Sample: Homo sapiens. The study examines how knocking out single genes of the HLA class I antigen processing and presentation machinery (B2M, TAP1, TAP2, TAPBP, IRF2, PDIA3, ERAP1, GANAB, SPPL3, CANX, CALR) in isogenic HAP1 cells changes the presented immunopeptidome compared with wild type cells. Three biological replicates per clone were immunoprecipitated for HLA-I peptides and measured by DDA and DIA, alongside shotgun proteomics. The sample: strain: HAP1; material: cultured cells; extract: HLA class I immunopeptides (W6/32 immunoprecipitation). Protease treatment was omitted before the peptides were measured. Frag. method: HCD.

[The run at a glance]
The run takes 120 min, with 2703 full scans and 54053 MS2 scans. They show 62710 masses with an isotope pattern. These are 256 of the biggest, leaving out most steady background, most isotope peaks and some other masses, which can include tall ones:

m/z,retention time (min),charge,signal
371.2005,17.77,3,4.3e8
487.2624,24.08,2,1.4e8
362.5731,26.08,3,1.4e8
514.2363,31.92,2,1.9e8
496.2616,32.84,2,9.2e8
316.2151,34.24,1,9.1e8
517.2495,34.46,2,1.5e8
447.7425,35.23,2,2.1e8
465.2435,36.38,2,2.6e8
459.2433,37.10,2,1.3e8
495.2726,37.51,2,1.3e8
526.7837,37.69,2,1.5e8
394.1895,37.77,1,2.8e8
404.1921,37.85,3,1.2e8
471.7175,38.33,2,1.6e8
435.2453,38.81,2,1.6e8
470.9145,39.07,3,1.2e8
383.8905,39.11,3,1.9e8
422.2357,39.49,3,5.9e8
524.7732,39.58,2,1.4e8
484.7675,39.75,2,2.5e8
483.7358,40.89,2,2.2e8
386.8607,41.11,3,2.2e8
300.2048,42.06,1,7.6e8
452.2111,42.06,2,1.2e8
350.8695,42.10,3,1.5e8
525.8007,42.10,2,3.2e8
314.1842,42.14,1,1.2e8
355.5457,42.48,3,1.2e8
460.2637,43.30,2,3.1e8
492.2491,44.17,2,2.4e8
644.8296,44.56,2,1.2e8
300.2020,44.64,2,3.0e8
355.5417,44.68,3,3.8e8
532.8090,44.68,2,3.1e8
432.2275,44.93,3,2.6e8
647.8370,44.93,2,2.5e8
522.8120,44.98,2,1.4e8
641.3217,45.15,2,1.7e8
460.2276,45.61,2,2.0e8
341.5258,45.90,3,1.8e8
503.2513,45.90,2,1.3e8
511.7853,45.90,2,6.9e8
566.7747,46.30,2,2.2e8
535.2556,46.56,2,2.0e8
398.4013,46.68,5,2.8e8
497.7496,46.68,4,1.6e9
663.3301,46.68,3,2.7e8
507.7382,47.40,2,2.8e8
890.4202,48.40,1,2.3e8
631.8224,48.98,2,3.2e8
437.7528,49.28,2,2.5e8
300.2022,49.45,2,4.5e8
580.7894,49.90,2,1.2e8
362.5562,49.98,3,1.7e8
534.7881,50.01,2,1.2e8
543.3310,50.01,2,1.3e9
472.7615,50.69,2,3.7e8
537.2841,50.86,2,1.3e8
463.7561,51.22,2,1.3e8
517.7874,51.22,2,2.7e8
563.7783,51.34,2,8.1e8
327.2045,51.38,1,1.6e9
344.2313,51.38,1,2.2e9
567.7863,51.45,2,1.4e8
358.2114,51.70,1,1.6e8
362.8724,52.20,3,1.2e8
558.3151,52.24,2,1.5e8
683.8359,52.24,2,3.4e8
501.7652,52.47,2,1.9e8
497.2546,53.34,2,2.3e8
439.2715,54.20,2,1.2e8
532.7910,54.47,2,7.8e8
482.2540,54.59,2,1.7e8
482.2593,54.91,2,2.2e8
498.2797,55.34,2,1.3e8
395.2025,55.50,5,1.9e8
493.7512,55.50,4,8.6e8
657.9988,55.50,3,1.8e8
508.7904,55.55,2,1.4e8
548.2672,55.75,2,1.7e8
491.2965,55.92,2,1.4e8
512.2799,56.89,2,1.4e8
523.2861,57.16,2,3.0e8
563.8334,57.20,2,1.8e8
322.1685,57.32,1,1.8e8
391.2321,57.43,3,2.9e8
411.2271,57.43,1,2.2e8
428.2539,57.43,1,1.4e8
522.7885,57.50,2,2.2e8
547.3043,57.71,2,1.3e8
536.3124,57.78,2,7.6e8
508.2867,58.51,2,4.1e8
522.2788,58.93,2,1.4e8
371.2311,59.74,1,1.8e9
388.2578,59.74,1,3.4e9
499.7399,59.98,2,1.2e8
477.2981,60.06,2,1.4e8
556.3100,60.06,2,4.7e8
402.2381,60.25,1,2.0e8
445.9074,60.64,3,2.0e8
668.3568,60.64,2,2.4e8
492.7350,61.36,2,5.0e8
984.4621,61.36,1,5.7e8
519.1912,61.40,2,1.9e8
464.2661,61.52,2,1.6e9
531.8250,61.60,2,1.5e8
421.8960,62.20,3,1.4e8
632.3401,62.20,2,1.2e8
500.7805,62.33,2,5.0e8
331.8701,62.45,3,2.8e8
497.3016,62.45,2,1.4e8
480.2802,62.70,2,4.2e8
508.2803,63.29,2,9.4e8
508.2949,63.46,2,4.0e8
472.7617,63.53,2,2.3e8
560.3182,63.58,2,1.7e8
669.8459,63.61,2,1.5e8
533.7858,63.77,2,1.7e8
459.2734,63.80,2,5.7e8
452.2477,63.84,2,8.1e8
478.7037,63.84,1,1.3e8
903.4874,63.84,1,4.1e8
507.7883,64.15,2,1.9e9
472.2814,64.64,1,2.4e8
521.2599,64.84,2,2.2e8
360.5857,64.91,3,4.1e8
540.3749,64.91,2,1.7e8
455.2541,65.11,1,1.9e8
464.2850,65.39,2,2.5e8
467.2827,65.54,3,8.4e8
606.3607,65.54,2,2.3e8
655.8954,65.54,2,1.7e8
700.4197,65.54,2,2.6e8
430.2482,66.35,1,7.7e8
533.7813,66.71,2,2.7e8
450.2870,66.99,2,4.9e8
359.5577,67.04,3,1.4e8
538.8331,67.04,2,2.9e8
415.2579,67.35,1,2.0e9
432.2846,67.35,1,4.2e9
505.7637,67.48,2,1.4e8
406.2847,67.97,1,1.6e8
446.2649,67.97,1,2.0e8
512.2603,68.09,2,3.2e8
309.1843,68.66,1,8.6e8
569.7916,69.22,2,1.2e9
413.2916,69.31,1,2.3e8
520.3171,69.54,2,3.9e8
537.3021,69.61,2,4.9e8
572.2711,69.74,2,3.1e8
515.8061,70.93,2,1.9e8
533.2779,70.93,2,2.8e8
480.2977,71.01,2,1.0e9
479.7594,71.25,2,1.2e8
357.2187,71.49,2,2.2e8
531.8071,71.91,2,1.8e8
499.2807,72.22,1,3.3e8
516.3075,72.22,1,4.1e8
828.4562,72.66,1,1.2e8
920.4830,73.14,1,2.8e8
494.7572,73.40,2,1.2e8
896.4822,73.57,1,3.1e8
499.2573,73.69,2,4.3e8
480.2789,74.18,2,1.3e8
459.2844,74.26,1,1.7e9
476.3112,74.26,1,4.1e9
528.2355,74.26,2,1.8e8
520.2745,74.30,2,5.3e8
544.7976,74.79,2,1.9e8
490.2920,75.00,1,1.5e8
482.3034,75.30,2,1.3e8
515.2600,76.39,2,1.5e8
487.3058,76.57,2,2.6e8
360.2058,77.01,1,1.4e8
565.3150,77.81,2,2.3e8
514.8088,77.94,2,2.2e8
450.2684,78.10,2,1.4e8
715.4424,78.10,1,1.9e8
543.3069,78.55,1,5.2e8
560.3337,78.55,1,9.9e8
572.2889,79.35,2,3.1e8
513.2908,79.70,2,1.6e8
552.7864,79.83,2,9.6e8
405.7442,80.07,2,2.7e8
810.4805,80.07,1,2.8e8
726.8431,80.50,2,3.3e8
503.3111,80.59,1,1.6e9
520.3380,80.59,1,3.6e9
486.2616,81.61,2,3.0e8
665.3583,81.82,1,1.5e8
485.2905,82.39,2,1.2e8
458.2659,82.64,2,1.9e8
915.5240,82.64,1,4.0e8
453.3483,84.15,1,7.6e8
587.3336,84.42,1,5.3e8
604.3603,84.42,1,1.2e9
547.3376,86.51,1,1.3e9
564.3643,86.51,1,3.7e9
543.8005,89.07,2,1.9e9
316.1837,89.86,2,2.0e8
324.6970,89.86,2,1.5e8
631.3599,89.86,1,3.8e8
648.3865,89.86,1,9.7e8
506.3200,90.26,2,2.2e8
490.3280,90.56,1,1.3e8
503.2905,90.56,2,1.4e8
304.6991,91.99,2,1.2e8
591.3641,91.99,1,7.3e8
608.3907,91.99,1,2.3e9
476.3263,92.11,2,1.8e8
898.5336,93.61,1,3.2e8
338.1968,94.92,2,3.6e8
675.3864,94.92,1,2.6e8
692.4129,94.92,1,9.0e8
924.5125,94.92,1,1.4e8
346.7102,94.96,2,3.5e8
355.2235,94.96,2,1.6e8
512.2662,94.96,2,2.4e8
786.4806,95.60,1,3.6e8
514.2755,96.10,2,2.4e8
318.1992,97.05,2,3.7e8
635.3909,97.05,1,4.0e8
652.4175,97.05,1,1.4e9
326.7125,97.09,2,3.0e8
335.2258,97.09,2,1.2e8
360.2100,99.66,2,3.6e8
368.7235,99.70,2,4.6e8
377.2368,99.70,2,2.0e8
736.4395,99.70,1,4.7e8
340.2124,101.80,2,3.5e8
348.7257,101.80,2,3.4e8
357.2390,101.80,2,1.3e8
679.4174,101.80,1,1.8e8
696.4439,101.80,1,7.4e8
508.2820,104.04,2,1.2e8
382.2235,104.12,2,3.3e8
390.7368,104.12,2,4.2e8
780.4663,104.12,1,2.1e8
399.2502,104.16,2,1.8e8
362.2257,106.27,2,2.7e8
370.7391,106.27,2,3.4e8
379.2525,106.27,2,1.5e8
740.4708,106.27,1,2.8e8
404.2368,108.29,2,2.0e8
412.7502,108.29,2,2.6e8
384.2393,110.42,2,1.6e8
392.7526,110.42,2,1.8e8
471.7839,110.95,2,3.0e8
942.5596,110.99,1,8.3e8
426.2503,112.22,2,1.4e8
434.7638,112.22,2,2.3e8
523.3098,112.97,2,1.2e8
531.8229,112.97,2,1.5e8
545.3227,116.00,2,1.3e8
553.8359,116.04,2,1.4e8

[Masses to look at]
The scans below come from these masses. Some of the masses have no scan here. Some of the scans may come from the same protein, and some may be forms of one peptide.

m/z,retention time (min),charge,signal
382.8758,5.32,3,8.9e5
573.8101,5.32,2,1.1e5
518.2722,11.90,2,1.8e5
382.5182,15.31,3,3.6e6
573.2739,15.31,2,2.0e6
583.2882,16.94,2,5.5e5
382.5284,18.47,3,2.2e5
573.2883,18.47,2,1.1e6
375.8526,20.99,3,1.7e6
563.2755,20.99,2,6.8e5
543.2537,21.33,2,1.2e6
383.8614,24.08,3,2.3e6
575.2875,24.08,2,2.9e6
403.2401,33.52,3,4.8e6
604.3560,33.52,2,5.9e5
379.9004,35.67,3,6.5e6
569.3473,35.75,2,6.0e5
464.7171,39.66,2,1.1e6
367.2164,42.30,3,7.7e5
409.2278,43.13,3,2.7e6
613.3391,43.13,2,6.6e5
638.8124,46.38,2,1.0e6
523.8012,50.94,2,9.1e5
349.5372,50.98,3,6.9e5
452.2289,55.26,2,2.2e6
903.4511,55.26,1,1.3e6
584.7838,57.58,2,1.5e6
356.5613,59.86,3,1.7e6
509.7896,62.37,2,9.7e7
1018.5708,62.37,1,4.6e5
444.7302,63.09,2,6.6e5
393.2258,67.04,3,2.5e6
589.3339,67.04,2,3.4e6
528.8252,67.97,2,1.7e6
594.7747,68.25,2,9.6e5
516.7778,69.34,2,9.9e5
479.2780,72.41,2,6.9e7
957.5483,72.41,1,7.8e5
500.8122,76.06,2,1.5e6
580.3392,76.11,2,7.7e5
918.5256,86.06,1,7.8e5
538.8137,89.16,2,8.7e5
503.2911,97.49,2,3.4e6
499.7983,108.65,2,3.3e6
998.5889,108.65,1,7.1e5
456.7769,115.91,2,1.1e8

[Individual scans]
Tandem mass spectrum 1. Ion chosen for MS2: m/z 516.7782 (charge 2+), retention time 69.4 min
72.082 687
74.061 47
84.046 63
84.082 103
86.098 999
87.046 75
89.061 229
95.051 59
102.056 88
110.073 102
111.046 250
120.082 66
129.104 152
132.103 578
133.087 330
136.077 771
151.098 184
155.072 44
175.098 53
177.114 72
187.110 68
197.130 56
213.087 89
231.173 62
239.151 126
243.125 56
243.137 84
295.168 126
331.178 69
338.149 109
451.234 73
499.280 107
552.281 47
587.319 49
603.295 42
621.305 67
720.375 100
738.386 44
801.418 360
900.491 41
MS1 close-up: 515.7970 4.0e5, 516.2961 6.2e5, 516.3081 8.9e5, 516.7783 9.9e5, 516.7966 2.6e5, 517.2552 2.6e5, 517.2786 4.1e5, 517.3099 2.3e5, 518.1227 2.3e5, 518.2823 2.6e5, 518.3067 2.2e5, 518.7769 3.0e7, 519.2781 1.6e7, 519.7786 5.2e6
Peaks accounted for: 72.08 immonium V; 74.06 immonium T; 84.05 immonium E-H2O; 86.10 immonium L/I; 102.06 immonium E; 110.07 immonium H; 132.10 y1; 136.08 immonium Y; 187.11 int SV; 295.17 y2; 338.15 b3; 451.23 b4; 552.28 b5; 621.31 b6-H2O; 720.38 b7-H2O; 738.39 b7
First choice: AEHITSVYL [0.99]
Source protein: Outer dynein arm-docking complex subunit 3 (ODAD3, A5D8V7)

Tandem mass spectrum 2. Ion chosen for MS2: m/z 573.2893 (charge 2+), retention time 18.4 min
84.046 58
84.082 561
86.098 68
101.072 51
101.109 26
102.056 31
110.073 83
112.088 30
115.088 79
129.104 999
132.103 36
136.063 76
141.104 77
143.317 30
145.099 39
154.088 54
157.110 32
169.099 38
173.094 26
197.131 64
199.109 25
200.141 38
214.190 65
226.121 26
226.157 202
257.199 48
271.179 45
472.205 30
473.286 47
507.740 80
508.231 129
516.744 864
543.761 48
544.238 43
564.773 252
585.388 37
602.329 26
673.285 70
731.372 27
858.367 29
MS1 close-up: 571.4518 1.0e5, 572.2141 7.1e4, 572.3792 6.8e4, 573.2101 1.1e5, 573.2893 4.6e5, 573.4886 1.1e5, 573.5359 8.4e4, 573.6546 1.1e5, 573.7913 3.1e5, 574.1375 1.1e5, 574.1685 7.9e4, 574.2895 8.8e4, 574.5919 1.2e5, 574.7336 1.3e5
Peaks accounted for: 84.05 immonium E-H2O; 86.10 immonium L/I; 101.07 immonium Q; 102.06 immonium E; 112.09 immonium R-NH3; 132.10 y1; 271.18 y2-NH3; 473.29 y4; 507.74 b8++; 544.24 b4; 564.77 parent-NH3++; 602.33 y5; 673.29 b5; 731.37 y6; 858.37 b7
First choice: REEEEGQRL [0.99]
Source protein: TATA box-binding protein-associated factor RNA polymerase I subunit C (TAF1C, Q15572)

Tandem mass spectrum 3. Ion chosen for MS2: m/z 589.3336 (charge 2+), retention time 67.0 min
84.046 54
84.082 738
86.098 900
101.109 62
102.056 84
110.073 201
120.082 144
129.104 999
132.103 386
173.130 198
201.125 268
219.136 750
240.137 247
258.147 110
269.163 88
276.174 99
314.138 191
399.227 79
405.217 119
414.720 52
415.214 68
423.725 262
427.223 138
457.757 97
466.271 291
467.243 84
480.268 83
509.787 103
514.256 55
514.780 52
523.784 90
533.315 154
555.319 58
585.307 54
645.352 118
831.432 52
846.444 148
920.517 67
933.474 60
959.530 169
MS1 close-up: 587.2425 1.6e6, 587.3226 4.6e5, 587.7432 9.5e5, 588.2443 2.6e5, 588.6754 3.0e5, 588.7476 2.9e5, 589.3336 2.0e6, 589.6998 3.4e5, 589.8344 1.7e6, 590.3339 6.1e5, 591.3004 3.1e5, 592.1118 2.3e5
Peaks accounted for: 84.05 immonium E-H2O; 84.08 immonium K-NH3; 86.10 immonium L/I; 101.11 a1; 102.06 immonium E; 120.08 immonium F; 132.10 y1; 201.13 y2-H2O; 219.14 y2; 240.14 b2-H2O; 258.15 b2; 276.17 int FK; 314.14 int PTD; 405.22 b3; 414.72 b7-H2O++; 415.21 b7-NH3++; 423.73 b7++; 427.22 int PTDI; 480.27 b8++; 514.26 int PTDIS; 514.78 b9-H2O++; 523.78 b9++; 533.32 b4; 645.35 y6; 846.44 b7; 920.52 y8; 959.53 b8
First choice: KEFKPTDISL [0.99]
Source protein: Dedicator of cytokinesis protein 1 (DOCK1, Q14185)

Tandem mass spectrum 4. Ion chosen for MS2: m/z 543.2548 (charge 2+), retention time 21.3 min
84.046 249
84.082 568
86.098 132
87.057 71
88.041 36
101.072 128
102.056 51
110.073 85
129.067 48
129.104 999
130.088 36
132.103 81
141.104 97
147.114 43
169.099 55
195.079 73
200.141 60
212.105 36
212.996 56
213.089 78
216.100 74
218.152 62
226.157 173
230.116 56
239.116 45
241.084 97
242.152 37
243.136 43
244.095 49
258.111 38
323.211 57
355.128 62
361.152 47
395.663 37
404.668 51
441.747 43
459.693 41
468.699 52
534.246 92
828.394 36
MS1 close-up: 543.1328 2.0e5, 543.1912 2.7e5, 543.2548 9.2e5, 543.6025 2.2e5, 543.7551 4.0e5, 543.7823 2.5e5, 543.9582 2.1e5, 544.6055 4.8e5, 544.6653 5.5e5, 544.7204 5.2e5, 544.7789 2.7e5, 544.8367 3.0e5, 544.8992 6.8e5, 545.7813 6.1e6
Peaks accounted for: 84.05 immonium E-H2O; 86.10 immonium L/I; 87.06 immonium N; 101.07 a1; 102.06 immonium E; 110.07 immonium H; 132.10 y1; 230.12 a2; 241.08 b2-NH3; 242.15 y2-H2O; 243.14 y2-NH3; 258.11 b2; 355.13 b3-NH3; 361.15 b6-H2O++; 404.67 b7-H2O++; 468.70 b8-H2O++; 534.25 parent-H2O++; 828.39 y7
First choice: QENETHSQL [0.90]
Source protein: Intraflagellar transport protein 74 homolog (IFT74, Q96LB3)

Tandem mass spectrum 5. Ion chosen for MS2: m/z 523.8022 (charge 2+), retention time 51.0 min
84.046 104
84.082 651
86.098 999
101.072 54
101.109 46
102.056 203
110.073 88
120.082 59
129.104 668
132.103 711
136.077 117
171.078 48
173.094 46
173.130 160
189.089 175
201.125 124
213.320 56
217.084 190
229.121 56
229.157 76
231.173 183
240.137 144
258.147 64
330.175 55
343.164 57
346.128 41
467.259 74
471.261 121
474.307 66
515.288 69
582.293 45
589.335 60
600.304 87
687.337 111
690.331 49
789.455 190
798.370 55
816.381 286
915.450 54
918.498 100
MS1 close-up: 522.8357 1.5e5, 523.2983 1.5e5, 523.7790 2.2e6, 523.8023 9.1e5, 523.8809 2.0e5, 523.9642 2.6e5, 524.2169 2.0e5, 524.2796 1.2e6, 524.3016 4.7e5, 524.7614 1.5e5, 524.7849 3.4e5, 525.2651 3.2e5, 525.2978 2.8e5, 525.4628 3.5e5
Peaks accounted for: 84.05 immonium E-H2O; 84.08 immonium K-NH3; 86.10 immonium L/I; 101.11 a1; 102.06 immonium E; 132.10 y1; 240.14 b2-H2O; 258.15 b2; 330.18 int ESL; 474.31 y4; 515.29 parent-NH3++; 589.34 y5; 789.46 y7; 918.50 y8
First choice: KESLDVSRL [0.99]
Source protein: Prolyl 3-hydroxylase 1 (P3H1, Q32P28)
Looks chimeric with: SEEKGGVEVL, 2+, precursor 523.78. Ions: 217.08 b2; 231.17 y2; 346.13 b3; 687.34 b7; 816.38 b8; 915.45 b9

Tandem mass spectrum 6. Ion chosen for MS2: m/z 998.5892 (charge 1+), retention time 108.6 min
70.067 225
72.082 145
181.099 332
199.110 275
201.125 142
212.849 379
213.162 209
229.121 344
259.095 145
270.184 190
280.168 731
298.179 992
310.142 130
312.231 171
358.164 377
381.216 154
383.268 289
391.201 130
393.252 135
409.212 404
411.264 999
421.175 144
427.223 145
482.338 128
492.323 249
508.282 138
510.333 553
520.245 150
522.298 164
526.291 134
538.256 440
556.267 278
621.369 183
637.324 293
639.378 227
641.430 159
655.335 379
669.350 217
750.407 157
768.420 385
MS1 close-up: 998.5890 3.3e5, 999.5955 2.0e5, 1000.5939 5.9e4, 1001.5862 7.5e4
Peaks accounted for: 70.07 immonium P; 72.08 immonium V; 201.13 a2; 213.16 y2-H2O; 229.12 b2; 280.17 int PTV-H2O; 298.18 int PTV; 312.23 int VLV; 358.16 b3; 411.26 int PTVL; 427.22 int EPTV; 510.33 int PTVLV; 538.26 b5-H2O; 556.27 b5; 637.32 b6-H2O; 641.43 y6; 655.34 b6; 750.41 b7-H2O; 768.42 b7
First choice: VEEPTVLVL [0.99]
Source protein: Structure-specific endonuclease subunit EME1 (EME1, Q96AY2)

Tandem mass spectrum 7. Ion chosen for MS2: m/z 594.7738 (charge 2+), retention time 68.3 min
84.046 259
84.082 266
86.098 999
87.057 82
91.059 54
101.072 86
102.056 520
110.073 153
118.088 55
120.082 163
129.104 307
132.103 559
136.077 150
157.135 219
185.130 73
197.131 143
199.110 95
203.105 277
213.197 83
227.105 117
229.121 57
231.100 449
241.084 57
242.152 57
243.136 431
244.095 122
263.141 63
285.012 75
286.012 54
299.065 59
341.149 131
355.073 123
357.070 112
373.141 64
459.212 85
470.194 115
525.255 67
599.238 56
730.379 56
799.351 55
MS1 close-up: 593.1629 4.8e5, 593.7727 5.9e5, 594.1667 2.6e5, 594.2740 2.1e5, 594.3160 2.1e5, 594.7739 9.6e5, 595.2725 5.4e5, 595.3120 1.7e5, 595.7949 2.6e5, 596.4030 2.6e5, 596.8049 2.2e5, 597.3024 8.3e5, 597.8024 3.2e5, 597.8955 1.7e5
Peaks accounted for: 84.05 immonium E-H2O; 86.10 immonium L/I; 87.06 immonium N; 102.06 immonium E; 132.10 y1; 199.11 int PE-CO; 203.11 a2; 227.11 int PE; 229.12 int ID; 231.10 b2; 243.14 y2-H2O; 244.10 int EN; 341.15 int PEN; 373.14 int ENE; 459.21 b4; 470.19 int PENE; 599.24 int PENEE; 799.35 b7
First choice: TEIDPENEEL [0.90]
Source protein: A-kinase anchor protein 9 (AKAP9, Q99996)

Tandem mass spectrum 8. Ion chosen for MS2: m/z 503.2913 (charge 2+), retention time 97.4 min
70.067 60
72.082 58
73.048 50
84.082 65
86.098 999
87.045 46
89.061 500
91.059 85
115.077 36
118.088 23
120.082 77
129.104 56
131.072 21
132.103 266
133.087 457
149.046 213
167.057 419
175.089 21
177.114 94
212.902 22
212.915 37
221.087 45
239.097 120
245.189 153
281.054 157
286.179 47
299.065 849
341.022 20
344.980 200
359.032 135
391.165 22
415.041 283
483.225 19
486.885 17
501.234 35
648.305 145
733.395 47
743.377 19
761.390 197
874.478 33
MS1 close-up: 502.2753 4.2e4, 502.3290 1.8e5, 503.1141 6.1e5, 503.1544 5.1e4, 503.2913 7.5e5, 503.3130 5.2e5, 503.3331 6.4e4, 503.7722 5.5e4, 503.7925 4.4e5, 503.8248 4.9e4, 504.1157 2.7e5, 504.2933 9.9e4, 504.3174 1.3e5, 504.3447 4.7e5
Peaks accounted for: 84.08 immonium K-NH3; 86.10 immonium L/I; 120.08 immonium F; 132.10 y1; 245.19 y2; 391.17 int GADF; 483.23 b5-H2O; 501.23 b5; 648.31 b6; 733.40 a7; 743.38 b7-H2O; 761.39 b7; 874.48 b8
First choice: KEGADFILL [0.99]
Source protein: Ubiquitin-conjugating enzyme E2 Q1 (UBE2Q1, Q7Z7E8)

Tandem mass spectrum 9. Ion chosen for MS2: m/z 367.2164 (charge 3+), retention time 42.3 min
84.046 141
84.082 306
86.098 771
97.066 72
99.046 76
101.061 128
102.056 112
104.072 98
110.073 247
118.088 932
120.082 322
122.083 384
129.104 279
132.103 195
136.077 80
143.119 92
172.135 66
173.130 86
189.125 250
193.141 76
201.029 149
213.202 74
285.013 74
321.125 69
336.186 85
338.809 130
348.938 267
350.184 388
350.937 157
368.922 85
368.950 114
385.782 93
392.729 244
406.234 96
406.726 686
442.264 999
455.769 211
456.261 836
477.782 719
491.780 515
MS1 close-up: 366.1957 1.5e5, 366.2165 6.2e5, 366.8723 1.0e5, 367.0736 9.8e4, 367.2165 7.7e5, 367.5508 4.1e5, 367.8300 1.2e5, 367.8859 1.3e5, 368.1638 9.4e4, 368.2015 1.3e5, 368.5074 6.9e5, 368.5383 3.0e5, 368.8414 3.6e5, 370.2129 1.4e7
Peaks accounted for: 84.05 immonium E-H2O; 86.10 immonium L/I; 102.06 immonium E; 118.09 y1; 189.13 y2; 350.18 b5++; 406.73 b6++; 456.26 b7++; 491.78 b8++
First choice: REQRELVAV [0.99]
Source protein: Polyamine-modulated factor 1 (PMF1, Q6P1K2)

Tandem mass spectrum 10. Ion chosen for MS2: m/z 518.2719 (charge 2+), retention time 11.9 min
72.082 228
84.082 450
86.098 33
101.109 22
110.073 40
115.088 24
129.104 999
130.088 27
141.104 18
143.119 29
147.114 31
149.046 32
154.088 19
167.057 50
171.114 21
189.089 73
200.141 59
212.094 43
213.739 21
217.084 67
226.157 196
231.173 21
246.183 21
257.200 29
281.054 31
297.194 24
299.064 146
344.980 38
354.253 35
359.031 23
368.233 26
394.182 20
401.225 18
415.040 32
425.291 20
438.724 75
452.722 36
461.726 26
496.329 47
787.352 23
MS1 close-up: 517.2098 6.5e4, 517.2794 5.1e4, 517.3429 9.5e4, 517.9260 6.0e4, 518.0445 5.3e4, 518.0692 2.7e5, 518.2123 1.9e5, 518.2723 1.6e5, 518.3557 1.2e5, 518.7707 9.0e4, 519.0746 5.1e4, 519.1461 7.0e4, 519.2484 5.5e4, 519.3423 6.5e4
Peaks accounted for: 72.08 immonium V; 84.08 immonium K-NH3; 86.10 immonium L/I; 101.11 immonium K; 110.07 immonium H; 189.09 a2; 217.08 b2; 231.17 y2; 368.23 y3; 394.18 b7-H2O++; 401.23 y7-H2O++; 452.72 b8++; 496.33 y4; 787.35 b7-H2O
First choice: SEEGHKHVL [0.99]
Source protein: Protein NYNRIN (NYNRIN, Q9P2P1)

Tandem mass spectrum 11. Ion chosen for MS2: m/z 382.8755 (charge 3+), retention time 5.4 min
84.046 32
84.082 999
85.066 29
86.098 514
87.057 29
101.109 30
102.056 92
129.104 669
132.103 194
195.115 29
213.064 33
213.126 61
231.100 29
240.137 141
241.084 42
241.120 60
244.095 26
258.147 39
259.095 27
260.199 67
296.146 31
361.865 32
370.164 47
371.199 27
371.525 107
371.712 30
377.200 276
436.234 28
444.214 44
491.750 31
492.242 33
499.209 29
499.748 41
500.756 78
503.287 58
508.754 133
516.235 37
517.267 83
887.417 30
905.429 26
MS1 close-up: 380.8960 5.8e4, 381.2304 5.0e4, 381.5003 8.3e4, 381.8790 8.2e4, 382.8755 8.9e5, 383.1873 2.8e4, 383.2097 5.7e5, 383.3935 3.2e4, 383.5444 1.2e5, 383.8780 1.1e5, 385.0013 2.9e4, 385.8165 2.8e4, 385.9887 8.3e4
Peaks accounted for: 84.05 immonium E-H2O; 84.08 immonium K-NH3; 86.10 immonium L/I; 87.06 immonium N; 101.11 a1; 102.06 immonium E; 132.10 y1; 231.10 int EE-CO; 240.14 b2-H2O; 241.08 int EE-H2O; 241.12 b2-NH3; 244.10 int NE; 258.15 b2; 259.10 int EE; 260.20 y2; 370.16 b3-NH3; 371.71 y6-H2O++; 377.20 parent-NH3+++; 436.23 y7-H2O++; 444.21 b7++; 499.21 b4-NH3; 499.75 b8-NH3++; 500.76 y8-H2O++; 503.29 y4; 516.24 b4; 887.42 b7
First choice: KEEEKNEKL [0.99]
Source protein: Protein SGT1 homolog (SUGT1, Q9Y2Z0) (or a close relative)

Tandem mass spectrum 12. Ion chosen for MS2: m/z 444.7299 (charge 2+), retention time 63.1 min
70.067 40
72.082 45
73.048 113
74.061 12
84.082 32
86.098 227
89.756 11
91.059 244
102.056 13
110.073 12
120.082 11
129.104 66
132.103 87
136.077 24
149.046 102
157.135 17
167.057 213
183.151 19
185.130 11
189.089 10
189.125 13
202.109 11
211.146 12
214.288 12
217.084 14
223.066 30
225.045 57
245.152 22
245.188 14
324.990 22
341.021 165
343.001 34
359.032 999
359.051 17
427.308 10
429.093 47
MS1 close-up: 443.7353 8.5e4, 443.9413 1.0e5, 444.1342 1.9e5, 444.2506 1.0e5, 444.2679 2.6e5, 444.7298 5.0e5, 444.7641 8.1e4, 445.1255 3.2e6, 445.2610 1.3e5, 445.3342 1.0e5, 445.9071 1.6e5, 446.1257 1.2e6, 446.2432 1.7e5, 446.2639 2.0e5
Peaks accounted for: 74.06 a1; 86.10 immonium L/I; 132.10 y1; 189.09 a2; 217.08 b2; 245.19 y2
First choice: TDNANQLL [0.35]; SENNGAALL [0.30]

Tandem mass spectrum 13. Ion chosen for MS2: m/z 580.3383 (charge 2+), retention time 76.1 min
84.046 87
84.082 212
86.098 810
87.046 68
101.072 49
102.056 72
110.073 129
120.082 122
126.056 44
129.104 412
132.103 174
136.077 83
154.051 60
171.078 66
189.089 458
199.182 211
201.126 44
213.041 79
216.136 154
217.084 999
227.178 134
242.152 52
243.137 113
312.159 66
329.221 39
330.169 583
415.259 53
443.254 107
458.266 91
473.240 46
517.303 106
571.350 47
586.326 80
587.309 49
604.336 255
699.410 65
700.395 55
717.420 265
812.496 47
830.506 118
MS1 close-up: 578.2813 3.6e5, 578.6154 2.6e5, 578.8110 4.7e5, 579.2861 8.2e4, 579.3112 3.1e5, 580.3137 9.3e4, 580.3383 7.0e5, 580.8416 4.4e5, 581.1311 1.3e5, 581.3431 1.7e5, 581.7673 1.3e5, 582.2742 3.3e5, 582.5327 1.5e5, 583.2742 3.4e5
Peaks accounted for: 84.05 immonium E-H2O; 84.08 immonium K-NH3; 86.10 immonium L/I; 101.07 immonium Q; 102.06 immonium E; 132.10 y1; 189.09 a2; 199.18 int LL-CO; 201.13 int LS; 216.14 int SK; 217.08 b2; 227.18 int LL; 242.15 y2-H2O; 243.14 y2-NH3; 312.16 b3-H2O; 329.22 int LSK; 330.17 b3; 415.26 a4; 443.25 b4; 458.27 int LSKE; 473.24 int SKEQ; 517.30 y4; 586.33 y5-H2O; 587.31 y5-NH3; 604.34 y5; 699.41 y6-H2O; 700.40 y6-NH3; 717.42 y6; 812.50 y7-H2O; 830.51 y7
First choice: SELLLSKEQL [0.85]; SELILSKEQL [0.10]
Source protein: A-kinase anchor protein 9 (AKAP9, Q99996) (or a close relative)

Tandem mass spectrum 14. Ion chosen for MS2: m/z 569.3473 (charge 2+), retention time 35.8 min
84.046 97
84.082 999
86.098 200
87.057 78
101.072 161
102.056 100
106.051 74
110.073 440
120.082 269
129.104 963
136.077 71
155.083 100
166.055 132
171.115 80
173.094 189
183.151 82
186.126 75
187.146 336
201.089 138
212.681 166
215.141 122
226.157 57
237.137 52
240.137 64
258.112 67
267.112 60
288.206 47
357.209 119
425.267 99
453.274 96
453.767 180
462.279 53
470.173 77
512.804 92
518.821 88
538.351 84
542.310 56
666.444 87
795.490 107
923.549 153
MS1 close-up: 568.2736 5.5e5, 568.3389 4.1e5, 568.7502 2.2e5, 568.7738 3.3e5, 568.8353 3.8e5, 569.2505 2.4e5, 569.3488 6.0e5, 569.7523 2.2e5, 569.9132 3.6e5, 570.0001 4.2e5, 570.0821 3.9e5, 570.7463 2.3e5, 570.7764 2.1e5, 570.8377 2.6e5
Peaks accounted for: 84.05 immonium E-H2O; 84.08 immonium K-NH3; 86.10 immonium L/I; 101.07 immonium Q; 102.06 immonium E; 110.07 immonium H; 187.15 a2; 215.14 b2; 288.21 y2; 425.27 y3; 453.27 y7-H2O++; 453.77 y7-NH3++; 462.28 y7++; 518.82 y8++; 538.35 y4; 666.44 y5; 795.49 y6; 923.55 y7
First choice: TLQEKIHRL [0.99]
Source protein: Centrosomal protein CEP57L1 (CEP57L1, Q8IYX8)

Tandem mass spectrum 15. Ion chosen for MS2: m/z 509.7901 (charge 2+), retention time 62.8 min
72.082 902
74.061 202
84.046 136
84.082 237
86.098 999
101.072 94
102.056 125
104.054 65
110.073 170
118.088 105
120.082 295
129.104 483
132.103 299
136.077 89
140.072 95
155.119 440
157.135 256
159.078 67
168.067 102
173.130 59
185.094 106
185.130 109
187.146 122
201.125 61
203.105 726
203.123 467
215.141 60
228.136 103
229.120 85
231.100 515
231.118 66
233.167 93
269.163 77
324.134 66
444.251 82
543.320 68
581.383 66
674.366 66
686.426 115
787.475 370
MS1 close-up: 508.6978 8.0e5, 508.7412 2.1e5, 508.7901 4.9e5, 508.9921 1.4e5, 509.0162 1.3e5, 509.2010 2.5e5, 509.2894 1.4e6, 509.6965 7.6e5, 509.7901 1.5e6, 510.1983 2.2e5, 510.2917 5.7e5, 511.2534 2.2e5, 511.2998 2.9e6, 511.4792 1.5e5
Peaks accounted for: 72.08 immonium V; 84.05 immonium E-H2O; 84.08 immonium K-NH3; 86.10 immonium L/I; 102.06 immonium E; 104.05 immonium M; 132.10 y1; 444.25 b4; 543.32 b5; 674.37 b6
First choice: KSEVVMNVL [0.99]
Source protein: Adenylate cyclase type 8 (ADCY8, P40145)

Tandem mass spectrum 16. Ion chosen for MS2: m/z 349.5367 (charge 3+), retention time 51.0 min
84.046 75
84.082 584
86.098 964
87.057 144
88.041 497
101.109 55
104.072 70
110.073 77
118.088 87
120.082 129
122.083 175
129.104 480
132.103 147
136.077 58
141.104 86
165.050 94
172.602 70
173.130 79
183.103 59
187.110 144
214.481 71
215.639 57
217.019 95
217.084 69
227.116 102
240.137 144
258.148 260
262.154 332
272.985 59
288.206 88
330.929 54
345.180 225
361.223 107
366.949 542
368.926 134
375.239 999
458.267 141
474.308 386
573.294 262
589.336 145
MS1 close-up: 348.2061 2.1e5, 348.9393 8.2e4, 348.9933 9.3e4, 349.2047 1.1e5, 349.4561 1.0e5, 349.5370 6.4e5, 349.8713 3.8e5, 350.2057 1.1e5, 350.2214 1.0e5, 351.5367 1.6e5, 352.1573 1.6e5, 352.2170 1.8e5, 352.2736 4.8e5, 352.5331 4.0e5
Same neutral mass as scan 5, in a different charge state and at about the same time. Shared peaks include scan 5's b2, y1, y4 and y5.
Peaks accounted for: 84.05 immonium E-H2O; 84.08 immonium K-NH3; 86.10 immonium L/I; 88.04 immonium D; 101.11 a1; 132.10 y1; 187.11 int VS; 217.08 int ES; 240.14 b2-H2O; 258.15 b2; 288.21 y2; 345.18 b3; 375.24 y3; 458.27 b4; 474.31 y4; 573.29 b5; 589.34 y5
First choice: KESLDVSRL [0.99]
Source protein: Prolyl 3-hydroxylase 1 (P3H1, Q32P28)

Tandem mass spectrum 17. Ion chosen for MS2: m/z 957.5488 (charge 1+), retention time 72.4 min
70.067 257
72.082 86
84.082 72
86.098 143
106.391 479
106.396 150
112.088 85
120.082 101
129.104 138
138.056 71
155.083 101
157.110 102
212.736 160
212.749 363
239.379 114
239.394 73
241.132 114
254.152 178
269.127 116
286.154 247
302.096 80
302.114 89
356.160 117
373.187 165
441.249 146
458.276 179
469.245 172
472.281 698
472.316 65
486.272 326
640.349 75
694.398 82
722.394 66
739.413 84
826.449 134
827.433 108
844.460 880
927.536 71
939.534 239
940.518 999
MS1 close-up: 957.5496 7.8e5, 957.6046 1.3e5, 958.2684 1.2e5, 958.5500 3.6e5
Peaks accounted for: 70.07 immonium P; 72.08 immonium V; 86.10 immonium L/I; 112.09 immonium R-NH3; 155.08 int PG; 254.15 int PGV; 286.15 b2; 373.19 b3; 458.28 a4; 469.25 b4-NH3; 472.28 y5; 486.27 b4; 640.35 b6; 722.39 b7-NH3; 739.41 b7; 826.45 b8; 939.53 parent-H2O; 940.52 parent-NH3
First choice: RESIPGVSL [0.99]
Source protein: Mitochondrial tRNA methylthiotransferase CDK5RAP1 (CDK5RAP1, Q96SZ6)

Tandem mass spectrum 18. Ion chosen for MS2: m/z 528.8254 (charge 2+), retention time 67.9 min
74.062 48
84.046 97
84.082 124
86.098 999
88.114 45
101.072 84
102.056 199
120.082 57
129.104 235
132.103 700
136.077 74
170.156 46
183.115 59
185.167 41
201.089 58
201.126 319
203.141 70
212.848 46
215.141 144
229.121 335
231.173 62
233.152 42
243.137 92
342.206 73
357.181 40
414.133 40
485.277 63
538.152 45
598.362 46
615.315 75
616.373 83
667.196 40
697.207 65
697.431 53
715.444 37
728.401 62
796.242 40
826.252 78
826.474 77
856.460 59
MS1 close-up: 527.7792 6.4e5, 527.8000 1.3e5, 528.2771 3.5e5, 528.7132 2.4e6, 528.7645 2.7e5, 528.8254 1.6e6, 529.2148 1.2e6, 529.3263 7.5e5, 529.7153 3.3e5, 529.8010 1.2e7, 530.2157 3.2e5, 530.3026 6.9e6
Peaks accounted for: 84.05 immonium E-H2O; 84.08 immonium K-NH3; 86.10 immonium L/I; 101.07 immonium Q; 102.06 immonium E; 132.10 y1; 201.13 a2; 215.14 int EI-CO; 229.12 b2; 231.17 y2; 243.14 int EI; 342.21 b3; 357.18 int QEV; 485.28 int VKQE; 598.36 y5-H2O; 616.37 y5; 697.43 b6; 715.44 y6; 826.47 b7
First choice: VEIVKQEVL [0.99]
Source protein: Eukaryotic translation initiation factor 4 gamma 3 (EIF4G3, O43432)

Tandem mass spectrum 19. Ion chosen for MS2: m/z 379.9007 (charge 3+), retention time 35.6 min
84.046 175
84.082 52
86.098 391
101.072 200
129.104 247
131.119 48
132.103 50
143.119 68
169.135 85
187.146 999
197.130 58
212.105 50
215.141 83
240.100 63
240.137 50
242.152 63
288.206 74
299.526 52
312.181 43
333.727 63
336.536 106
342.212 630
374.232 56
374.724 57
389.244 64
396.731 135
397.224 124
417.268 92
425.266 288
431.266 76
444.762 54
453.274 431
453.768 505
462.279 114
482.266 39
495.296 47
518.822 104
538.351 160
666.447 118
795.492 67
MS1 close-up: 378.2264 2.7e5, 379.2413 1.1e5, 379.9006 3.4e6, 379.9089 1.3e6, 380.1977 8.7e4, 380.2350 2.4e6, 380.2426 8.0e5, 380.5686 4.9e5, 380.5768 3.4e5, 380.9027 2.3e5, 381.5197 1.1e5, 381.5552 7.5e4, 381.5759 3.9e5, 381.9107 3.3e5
The same neutral mass as scan 14, in a different charge state and at about the same time. Recurring here: that scan's b2, y2, y3, y4, y5, y6, y7++ and y8++.
Peaks accounted for: 84.05 immonium E-H2O; 84.08 immonium K-NH3; 86.10 immonium L/I; 101.07 immonium Q; 132.10 y1; 187.15 a2; 197.13 b2-H2O; 215.14 b2; 242.15 int LQ; 288.21 y2; 333.73 y5++; 389.24 y6-H2O++; 425.27 y3; 453.27 y7-H2O++; 453.77 y7-NH3++; 462.28 y7++; 518.82 y8++; 538.35 y4; 666.45 y5; 795.49 y6
First choice: TLQEKIHRL [0.99]
Source protein: Centrosomal protein CEP57L1 (CEP57L1, Q8IYX8)

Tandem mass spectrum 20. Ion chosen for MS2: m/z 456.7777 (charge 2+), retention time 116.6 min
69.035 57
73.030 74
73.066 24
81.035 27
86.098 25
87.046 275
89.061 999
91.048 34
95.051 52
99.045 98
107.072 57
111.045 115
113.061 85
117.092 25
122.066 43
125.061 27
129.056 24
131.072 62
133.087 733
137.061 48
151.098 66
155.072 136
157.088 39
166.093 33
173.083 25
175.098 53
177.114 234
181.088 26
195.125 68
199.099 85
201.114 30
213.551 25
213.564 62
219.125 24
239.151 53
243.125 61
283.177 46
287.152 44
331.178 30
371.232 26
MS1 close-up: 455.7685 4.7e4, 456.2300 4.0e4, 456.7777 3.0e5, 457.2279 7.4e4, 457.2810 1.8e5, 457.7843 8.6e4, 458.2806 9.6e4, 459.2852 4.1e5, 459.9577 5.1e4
Peaks accounted for: nothing assigned
First choice: no reliable match

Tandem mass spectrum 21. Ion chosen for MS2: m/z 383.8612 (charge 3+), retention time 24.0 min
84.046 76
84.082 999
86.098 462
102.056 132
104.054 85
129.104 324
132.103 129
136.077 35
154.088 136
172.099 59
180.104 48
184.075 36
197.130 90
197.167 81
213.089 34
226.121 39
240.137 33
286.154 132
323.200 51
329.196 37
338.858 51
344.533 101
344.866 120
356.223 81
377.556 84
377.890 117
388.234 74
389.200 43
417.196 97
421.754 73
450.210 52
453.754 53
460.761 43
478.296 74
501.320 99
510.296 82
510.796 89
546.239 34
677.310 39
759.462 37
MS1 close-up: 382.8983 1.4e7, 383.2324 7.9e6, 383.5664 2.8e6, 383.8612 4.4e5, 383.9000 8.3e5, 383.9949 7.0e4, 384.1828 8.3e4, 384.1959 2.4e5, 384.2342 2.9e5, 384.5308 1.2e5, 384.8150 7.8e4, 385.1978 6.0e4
Peaks accounted for: 84.05 immonium E-H2O; 84.08 immonium K-NH3; 86.10 immonium L/I; 102.06 immonium E; 104.05 immonium M; 132.10 y1; 286.15 b2; 389.20 a3; 417.20 b3; 450.21 b7-H2O++; 546.24 b4
First choice: REMENKETL [0.99]
Source protein: Mitogen-activated protein kinase kinase kinase 1 (MAP3K1, Q13233)

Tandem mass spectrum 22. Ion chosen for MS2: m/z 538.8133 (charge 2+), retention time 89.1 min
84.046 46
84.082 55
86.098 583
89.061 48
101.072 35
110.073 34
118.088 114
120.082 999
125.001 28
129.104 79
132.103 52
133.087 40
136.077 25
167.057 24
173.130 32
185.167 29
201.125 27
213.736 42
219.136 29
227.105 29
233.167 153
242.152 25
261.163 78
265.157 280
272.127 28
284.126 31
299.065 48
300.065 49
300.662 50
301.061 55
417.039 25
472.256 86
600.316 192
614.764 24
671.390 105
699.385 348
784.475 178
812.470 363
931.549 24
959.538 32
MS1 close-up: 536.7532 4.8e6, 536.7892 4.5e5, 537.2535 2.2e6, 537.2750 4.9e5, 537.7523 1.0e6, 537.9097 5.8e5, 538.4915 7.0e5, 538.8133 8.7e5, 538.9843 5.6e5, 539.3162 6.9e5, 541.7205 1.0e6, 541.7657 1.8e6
Peaks accounted for: 84.05 immonium Q-NH3; 86.10 immonium L/I; 101.07 immonium Q; 118.09 y1; 120.08 immonium F; 173.13 int LS-CO; 201.13 int LS; 233.17 int LF-CO; 261.16 int LF; 265.16 y2; 300.66 b5++; 472.26 b4; 600.32 b5; 671.39 a6; 699.39 b6; 784.48 a7; 812.47 b7; 931.55 a8; 959.54 b8
First choice: RLSDQVLFV [0.85]
Source protein: Thioredoxin domain-containing protein 11 (TXNDC11, Q6PKC3)

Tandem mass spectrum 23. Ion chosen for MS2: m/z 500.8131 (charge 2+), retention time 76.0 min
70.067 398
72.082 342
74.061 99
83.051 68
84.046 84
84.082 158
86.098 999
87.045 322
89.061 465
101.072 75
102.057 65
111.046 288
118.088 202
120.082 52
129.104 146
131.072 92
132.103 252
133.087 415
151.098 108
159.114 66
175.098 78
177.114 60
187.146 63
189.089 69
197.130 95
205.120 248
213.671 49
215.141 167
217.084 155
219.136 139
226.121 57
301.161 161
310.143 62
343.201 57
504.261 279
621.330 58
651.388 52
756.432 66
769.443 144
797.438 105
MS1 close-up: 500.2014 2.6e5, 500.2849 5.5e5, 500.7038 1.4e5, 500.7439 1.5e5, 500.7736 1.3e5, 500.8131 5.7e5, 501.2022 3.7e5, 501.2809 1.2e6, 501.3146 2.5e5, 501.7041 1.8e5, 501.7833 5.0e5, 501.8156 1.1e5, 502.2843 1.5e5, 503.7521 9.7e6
Peaks accounted for: 72.08 immonium V; 86.10 immonium L/I; 132.10 y1; 159.11 a2; 226.12 b3-H2O; 343.20 int LAAS; 756.43 b9
First choice: VSGLLAASGLL [0.30]; IGLSVASQLI [0.20]; KEVLASQLL [0.10]; TVLNITNLI [0.05]

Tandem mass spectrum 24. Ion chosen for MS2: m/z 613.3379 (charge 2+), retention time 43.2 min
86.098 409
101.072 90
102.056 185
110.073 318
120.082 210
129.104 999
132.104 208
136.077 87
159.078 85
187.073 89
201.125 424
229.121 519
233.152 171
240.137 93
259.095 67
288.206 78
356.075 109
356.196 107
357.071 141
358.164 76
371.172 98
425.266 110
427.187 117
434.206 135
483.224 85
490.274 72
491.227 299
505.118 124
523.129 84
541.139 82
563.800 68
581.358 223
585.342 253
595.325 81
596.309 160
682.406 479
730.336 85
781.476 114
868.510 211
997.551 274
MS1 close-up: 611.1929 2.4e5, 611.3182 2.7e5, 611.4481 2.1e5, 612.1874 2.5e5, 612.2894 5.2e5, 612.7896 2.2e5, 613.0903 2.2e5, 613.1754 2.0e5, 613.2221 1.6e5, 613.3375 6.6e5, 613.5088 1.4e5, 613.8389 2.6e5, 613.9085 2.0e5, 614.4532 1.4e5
Peaks accounted for: 86.10 immonium L/I; 102.06 immonium E; 110.07 immonium H; 132.10 y1; 159.08 int TG; 201.13 a2; 229.12 b2; 259.10 int EE; 288.21 y2; 358.16 b3; 425.27 y3; 427.19 b4-H2O; 490.27 y9-H2O++; 563.80 y10++; 581.36 y5; 682.41 y6; 781.48 y7; 868.51 y8; 997.55 y9
First choice: VEESVTGVHRL [0.99]
Source protein: S-adenosylhomocysteine hydrolase-like protein 1 (AHCYL1, O43865) (or a close relative)

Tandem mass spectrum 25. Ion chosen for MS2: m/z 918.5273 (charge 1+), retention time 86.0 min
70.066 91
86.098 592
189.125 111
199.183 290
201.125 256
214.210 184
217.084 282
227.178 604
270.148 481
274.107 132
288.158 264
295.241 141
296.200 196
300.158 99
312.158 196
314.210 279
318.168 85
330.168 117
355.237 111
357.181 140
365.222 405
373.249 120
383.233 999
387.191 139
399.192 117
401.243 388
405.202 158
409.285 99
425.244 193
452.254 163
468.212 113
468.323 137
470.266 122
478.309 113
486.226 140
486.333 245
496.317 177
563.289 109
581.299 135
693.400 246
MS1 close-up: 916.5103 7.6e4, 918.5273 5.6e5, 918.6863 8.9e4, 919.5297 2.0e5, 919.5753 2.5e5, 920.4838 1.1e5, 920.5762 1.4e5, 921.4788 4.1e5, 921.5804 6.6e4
Peaks accounted for: 86.10 immonium L/I; 189.13 y2; 199.18 a2; 201.13 int LS; 217.08 int SE; 227.18 b2; 270.15 int LSS-H2O; 274.11 int SEG; 288.16 int LSS; 300.16 y3-H2O; 312.16 int ISE-H2O; 314.21 b3; 318.17 y3; 330.17 int ISE; 373.25 a4; 383.23 b4-H2O; 387.19 y4-H2O; 401.24 b4; 405.20 y4; 496.32 b5-H2O
First choice: ILSSISEGL [0.85]; LSLSLSADI [0.05]
Source protein: Exportin-7 (XPO7, Q9UIA9)

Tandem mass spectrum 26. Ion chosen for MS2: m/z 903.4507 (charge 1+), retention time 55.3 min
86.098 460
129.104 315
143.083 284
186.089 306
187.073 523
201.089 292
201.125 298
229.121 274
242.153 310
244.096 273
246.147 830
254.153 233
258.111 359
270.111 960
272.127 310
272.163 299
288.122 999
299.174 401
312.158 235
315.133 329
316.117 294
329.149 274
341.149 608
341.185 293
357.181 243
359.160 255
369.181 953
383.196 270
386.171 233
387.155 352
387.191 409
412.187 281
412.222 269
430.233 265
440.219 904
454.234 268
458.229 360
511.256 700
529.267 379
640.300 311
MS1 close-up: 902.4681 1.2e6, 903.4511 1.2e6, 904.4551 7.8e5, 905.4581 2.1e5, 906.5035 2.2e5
Peaks accounted for: 86.10 immonium L/I; 143.08 int AA; 187.07 b2; 201.09 int AE; 201.13 int TV; 242.15 int VAA; 244.10 int EN; 246.15 y2; 254.15 int TVA-H2O; 272.13 int AAE; 272.16 int TVA; 288.12 b3; 315.13 int AEN; 357.18 y3-H2O; 369.18 b4-H2O; 386.17 int AAEN; 387.19 b4; 430.23 a5; 440.22 b5-H2O; 458.23 b5; 511.26 b6-H2O; 529.27 b6; 640.30 b7-H2O
First choice: GETVAAENL [0.99]
Source protein: Cytosolic arginine sensor for mTORC1 subunit 2 (CASTOR2, A6NHX0)

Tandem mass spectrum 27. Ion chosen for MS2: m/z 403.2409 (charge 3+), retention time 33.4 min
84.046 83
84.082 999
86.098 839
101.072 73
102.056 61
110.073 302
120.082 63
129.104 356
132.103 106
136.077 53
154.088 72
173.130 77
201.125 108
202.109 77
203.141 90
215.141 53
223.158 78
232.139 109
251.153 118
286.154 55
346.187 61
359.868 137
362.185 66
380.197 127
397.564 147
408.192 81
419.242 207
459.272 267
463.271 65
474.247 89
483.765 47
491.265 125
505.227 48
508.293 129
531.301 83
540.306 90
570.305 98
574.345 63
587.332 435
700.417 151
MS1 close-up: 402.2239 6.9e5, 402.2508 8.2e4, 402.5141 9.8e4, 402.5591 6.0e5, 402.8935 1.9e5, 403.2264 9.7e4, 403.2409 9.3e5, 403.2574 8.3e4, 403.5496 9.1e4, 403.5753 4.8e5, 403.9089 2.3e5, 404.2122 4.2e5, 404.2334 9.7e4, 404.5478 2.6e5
Peaks accounted for: 84.05 immonium E-H2O; 84.08 immonium K-NH3; 86.10 immonium L/I; 101.07 immonium Q; 102.06 immonium E; 110.07 immonium H; 132.10 y1; 223.16 int LH-CO; 251.15 int LH; 362.19 int ELH-H2O; 380.20 int ELH; 397.56 parent-NH3+++; 419.24 y7++; 459.27 y4; 491.27 b4-NH3; 508.29 b4; 531.30 y9-H2O++; 540.31 y9++; 570.31 y5-NH3; 587.33 y5; 700.42 y6
First choice: KELHIQGNRL [0.99]
Source protein: Ras suppressor protein 1 (RSU1, Q15404)

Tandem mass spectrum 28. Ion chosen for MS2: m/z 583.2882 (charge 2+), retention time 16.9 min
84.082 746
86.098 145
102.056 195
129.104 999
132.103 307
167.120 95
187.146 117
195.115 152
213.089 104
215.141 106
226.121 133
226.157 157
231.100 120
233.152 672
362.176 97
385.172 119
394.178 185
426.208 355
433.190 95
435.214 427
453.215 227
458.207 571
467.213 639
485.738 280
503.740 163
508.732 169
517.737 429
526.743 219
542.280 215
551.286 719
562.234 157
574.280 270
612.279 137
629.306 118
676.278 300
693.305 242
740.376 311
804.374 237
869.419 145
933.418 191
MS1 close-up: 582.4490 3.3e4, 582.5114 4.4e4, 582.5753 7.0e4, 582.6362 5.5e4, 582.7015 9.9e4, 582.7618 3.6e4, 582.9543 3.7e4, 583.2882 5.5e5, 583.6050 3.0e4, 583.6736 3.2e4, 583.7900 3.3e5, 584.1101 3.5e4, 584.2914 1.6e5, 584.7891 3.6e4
Compared with scan 21, the neutral mass is about 16.00 Da heavier. Shared peaks include that scan's y1. Shifted by that mass: that scan's b3 to 433.19, b4 to 562.23.
Peaks accounted for: 84.08 immonium K-NH3; 86.10 immonium L/I; 102.06 immonium E; 132.10 y1; 213.09 int ET-H2O; 215.14 y2-H2O; 231.10 int ET; 233.15 y2; 394.18 b6-NH3++; 433.19 b3; 458.21 b7-H2O++; 467.21 b7++; 508.73 b8-H2O++; 517.74 b8++; 551.29 parent-CH4SO++; 562.23 b4; 574.28 parent-H2O++; 612.28 b5-CH4SO; 676.28 b5; 740.38 b6-CH4SO; 804.37 b6; 869.42 b7-CH4SO; 933.42 b7
First choice: REM(ox)ENKETL [0.99]
Source protein: Mitogen-activated protein kinase kinase kinase 1 (MAP3K1, Q13233)

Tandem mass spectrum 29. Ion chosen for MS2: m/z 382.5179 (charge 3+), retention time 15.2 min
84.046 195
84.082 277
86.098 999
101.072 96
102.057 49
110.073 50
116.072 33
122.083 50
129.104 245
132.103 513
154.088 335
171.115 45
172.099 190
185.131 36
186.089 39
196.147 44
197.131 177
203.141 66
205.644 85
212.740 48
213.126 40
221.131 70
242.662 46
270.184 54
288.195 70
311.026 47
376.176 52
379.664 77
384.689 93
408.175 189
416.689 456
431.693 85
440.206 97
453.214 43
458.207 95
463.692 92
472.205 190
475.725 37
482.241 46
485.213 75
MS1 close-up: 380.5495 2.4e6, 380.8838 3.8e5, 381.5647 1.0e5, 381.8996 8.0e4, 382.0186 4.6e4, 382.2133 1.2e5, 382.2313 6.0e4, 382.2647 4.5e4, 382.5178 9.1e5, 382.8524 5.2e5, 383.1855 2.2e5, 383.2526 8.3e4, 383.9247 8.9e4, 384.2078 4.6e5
Peaks accounted for: 84.05 immonium E-H2O; 84.08 immonium K-NH3; 86.10 immonium L/I; 101.07 immonium Q; 102.06 immonium E; 110.07 immonium H; 132.10 y1; 185.13 y2-H2O; 186.09 int GQ; 203.14 y2; 379.66 b6++; 408.18 b7++; 463.69 b8-NH3++; 472.21 b8++; 482.24 b4
First choice: KESHEM(ox)GQAL [0.99]
Source protein: Sperm-associated antigen 5 (SPAG5, Q96R06)

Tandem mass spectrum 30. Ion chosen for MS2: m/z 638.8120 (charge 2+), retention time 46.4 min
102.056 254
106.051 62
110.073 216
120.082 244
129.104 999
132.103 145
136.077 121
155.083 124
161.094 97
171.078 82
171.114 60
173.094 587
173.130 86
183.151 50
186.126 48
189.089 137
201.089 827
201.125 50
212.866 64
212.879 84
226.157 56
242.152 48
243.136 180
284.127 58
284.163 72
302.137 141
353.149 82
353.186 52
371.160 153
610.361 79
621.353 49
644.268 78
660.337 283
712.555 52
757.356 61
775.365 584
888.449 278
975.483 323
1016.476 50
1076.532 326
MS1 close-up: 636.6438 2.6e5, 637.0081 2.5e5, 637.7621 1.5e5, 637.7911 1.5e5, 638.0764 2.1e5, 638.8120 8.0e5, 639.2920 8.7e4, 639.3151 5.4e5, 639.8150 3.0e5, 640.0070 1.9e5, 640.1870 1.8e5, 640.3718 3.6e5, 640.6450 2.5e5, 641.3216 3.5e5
Peaks accounted for: 102.06 immonium E; 132.10 y1; 161.09 int TS-CO; 171.08 int TS-H2O; 173.09 a2; 173.13 int SI-CO; 189.09 int TS; 201.09 b2; 201.13 int SI; 243.14 y2-H2O; 284.13 b3-H2O; 302.14 b3; 371.16 b4-H2O; 660.34 y5; 757.36 y6-H2O; 775.37 y6; 888.45 y7; 975.48 y8; 1016.48 b9; 1076.53 y9
First choice: AETSIDNREEL [0.99]
Source protein: Phospholipid-transporting ATPase VD (ATP10D, Q9P241)

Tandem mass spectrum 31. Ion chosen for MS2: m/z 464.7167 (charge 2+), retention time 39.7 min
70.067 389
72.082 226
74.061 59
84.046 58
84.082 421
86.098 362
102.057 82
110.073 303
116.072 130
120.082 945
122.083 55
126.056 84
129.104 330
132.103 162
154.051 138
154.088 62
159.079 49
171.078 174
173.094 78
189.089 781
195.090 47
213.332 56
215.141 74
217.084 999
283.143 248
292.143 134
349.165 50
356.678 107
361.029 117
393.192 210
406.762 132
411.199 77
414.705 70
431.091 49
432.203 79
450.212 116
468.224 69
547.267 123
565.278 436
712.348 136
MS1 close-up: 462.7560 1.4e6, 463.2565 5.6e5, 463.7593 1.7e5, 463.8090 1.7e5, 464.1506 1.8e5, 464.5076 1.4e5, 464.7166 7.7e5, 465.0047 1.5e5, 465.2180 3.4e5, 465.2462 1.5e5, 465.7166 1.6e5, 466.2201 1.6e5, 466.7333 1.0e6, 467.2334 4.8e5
Peaks accounted for: 70.07 immonium P; 74.06 immonium T; 84.05 immonium E-H2O; 102.06 immonium E; 110.07 immonium H; 116.07 y1; 120.08 immonium F; 159.08 int TG; 173.09 y2; 189.09 a2; 195.09 int GH; 217.08 b2; 283.14 y6++; 292.14 int PGH; 356.68 y7++; 393.19 y4-H2O; 411.20 y4; 450.21 y5-H2O; 468.22 y5; 547.27 y6-H2O; 565.28 y6; 712.35 y7
First choice: SEFPGHTGP [0.99]
Source protein: Katanin p80 WD40 repeat-containing subunit B1 (KATNB1, Q9BVA0)

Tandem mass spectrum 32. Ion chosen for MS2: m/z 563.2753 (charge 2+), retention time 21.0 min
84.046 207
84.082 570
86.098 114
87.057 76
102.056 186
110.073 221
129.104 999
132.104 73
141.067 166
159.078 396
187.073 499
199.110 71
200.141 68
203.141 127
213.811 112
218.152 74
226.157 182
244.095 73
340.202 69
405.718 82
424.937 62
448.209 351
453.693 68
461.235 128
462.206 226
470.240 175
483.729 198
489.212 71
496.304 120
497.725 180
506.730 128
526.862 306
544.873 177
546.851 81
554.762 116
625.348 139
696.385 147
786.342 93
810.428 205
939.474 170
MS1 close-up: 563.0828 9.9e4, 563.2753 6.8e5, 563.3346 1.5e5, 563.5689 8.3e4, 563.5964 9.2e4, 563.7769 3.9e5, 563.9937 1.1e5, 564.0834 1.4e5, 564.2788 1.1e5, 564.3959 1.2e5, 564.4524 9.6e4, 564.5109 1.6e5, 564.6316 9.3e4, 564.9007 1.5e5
Peaks accounted for: 84.05 immonium E-H2O; 86.10 immonium L/I; 87.06 immonium N; 102.06 immonium E; 110.07 immonium H; 132.10 y1; 159.08 a2; 187.07 b2; 203.14 y2; 244.10 int EN; 340.20 y3; 405.72 y7++; 453.69 b8-NH3++; 461.24 y8-H2O++; 462.21 b8++; 470.24 y8++; 489.21 b9-NH3++; 496.30 y4; 497.73 b9++; 554.76 parent-NH3++; 625.35 y5; 696.39 y6; 786.34 b7; 810.43 y7; 939.47 y8
First choice: GEENAERHAL [0.99]
Source protein: Zinc finger protein neuro-d4 (DPF1, Q92782)

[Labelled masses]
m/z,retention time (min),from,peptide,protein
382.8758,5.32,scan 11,KEEEKNEKL,SUGT1 (or a close relative)
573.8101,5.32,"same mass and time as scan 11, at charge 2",KEEEKNEKL,SUGT1 (or a close relative)
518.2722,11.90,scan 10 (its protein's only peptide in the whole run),SEEGHKHVL,NYNRIN (rests on one peptide)
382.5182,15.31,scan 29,KESHEM(ox)GQAL,SPAG5
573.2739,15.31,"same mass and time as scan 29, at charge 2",KESHEM(ox)GQAL,SPAG5
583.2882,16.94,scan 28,REM(ox)ENKETL,MAP3K1
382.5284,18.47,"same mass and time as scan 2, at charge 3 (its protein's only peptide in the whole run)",REEEEGQRL,TAF1C (rests on one peptide)
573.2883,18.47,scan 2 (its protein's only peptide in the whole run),REEEEGQRL,TAF1C (rests on one peptide)
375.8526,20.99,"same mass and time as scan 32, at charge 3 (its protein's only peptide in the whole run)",GEENAERHAL,DPF1 (rests on one peptide)
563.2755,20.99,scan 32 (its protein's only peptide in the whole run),GEENAERHAL,DPF1 (rests on one peptide)
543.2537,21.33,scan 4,QENETHSQL,IFT74
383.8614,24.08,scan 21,REMENKETL,MAP3K1
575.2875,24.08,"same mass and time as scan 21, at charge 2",REMENKETL,MAP3K1
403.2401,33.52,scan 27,KELHIQGNRL,RSU1
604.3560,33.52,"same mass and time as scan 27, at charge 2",KELHIQGNRL,RSU1
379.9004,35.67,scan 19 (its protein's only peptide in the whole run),TLQEKIHRL,CEP57L1 (rests on one peptide)
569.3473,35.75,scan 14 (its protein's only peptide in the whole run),TLQEKIHRL,CEP57L1 (rests on one peptide)
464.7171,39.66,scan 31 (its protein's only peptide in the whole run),SEFPGHTGP,KATNB1 (rests on one peptide)
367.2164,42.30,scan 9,REQRELVAV,PMF1
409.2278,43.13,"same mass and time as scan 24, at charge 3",VEESVTGVHRL,AHCYL1 (or a close relative)
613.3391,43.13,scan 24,VEESVTGVHRL,AHCYL1 (or a close relative)
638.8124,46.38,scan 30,AETSIDNREEL,ATP10D
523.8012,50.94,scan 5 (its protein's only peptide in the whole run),KESLDVSRL,P3H1 (rests on one peptide)
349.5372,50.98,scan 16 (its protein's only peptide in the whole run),KESLDVSRL,P3H1 (rests on one peptide)
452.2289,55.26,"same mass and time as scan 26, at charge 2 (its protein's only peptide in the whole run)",GETVAAENL,CASTOR2 (rests on one peptide)
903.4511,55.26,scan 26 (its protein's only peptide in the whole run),GETVAAENL,CASTOR2 (rests on one peptide)
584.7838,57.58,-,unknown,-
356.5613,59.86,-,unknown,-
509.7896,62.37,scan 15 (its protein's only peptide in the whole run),KSEVVMNVL,ADCY8 (rests on one peptide)
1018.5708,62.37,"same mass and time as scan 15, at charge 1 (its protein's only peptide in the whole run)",KSEVVMNVL,ADCY8 (rests on one peptide)
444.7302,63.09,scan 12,TDNANQLL (only a guess),-
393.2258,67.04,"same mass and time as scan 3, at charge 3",KEFKPTDISL,DOCK1
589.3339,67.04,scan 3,KEFKPTDISL,DOCK1
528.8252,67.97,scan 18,VEIVKQEVL,EIF4G3
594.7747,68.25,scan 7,TEIDPENEEL,AKAP9
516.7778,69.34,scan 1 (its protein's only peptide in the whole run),AEHITSVYL,ODAD3 (rests on one peptide)
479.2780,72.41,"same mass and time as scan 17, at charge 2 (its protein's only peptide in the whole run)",RESIPGVSL,CDK5RAP1 (rests on one peptide)
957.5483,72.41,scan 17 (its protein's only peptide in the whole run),RESIPGVSL,CDK5RAP1 (rests on one peptide)
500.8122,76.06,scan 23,VSGLLAASGLL (only a guess),-
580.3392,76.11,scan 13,SELLLSKEQL,AKAP9 (or a close relative)
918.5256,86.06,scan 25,ILSSISEGL,XPO7
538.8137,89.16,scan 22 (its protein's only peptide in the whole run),RLSDQVLFV,TXNDC11 (rests on one peptide)
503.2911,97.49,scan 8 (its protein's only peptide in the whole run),KEGADFILL,UBE2Q1 (rests on one peptide)
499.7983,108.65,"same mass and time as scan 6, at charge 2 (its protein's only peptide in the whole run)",VEEPTVLVL,EME1 (rests on one peptide)
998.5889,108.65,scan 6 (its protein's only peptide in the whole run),VEEPTVLVL,EME1 (rests on one peptide)
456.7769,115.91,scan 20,unknown,-

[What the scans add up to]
- Scans 7 and 13: 2 peptides of A-kinase anchor protein 9 (AKAP9, Q99996). These scans cover residues 1833-1842 and 2126-2135 of its 3907 residues. 1 of the peptides could also come from a close relative.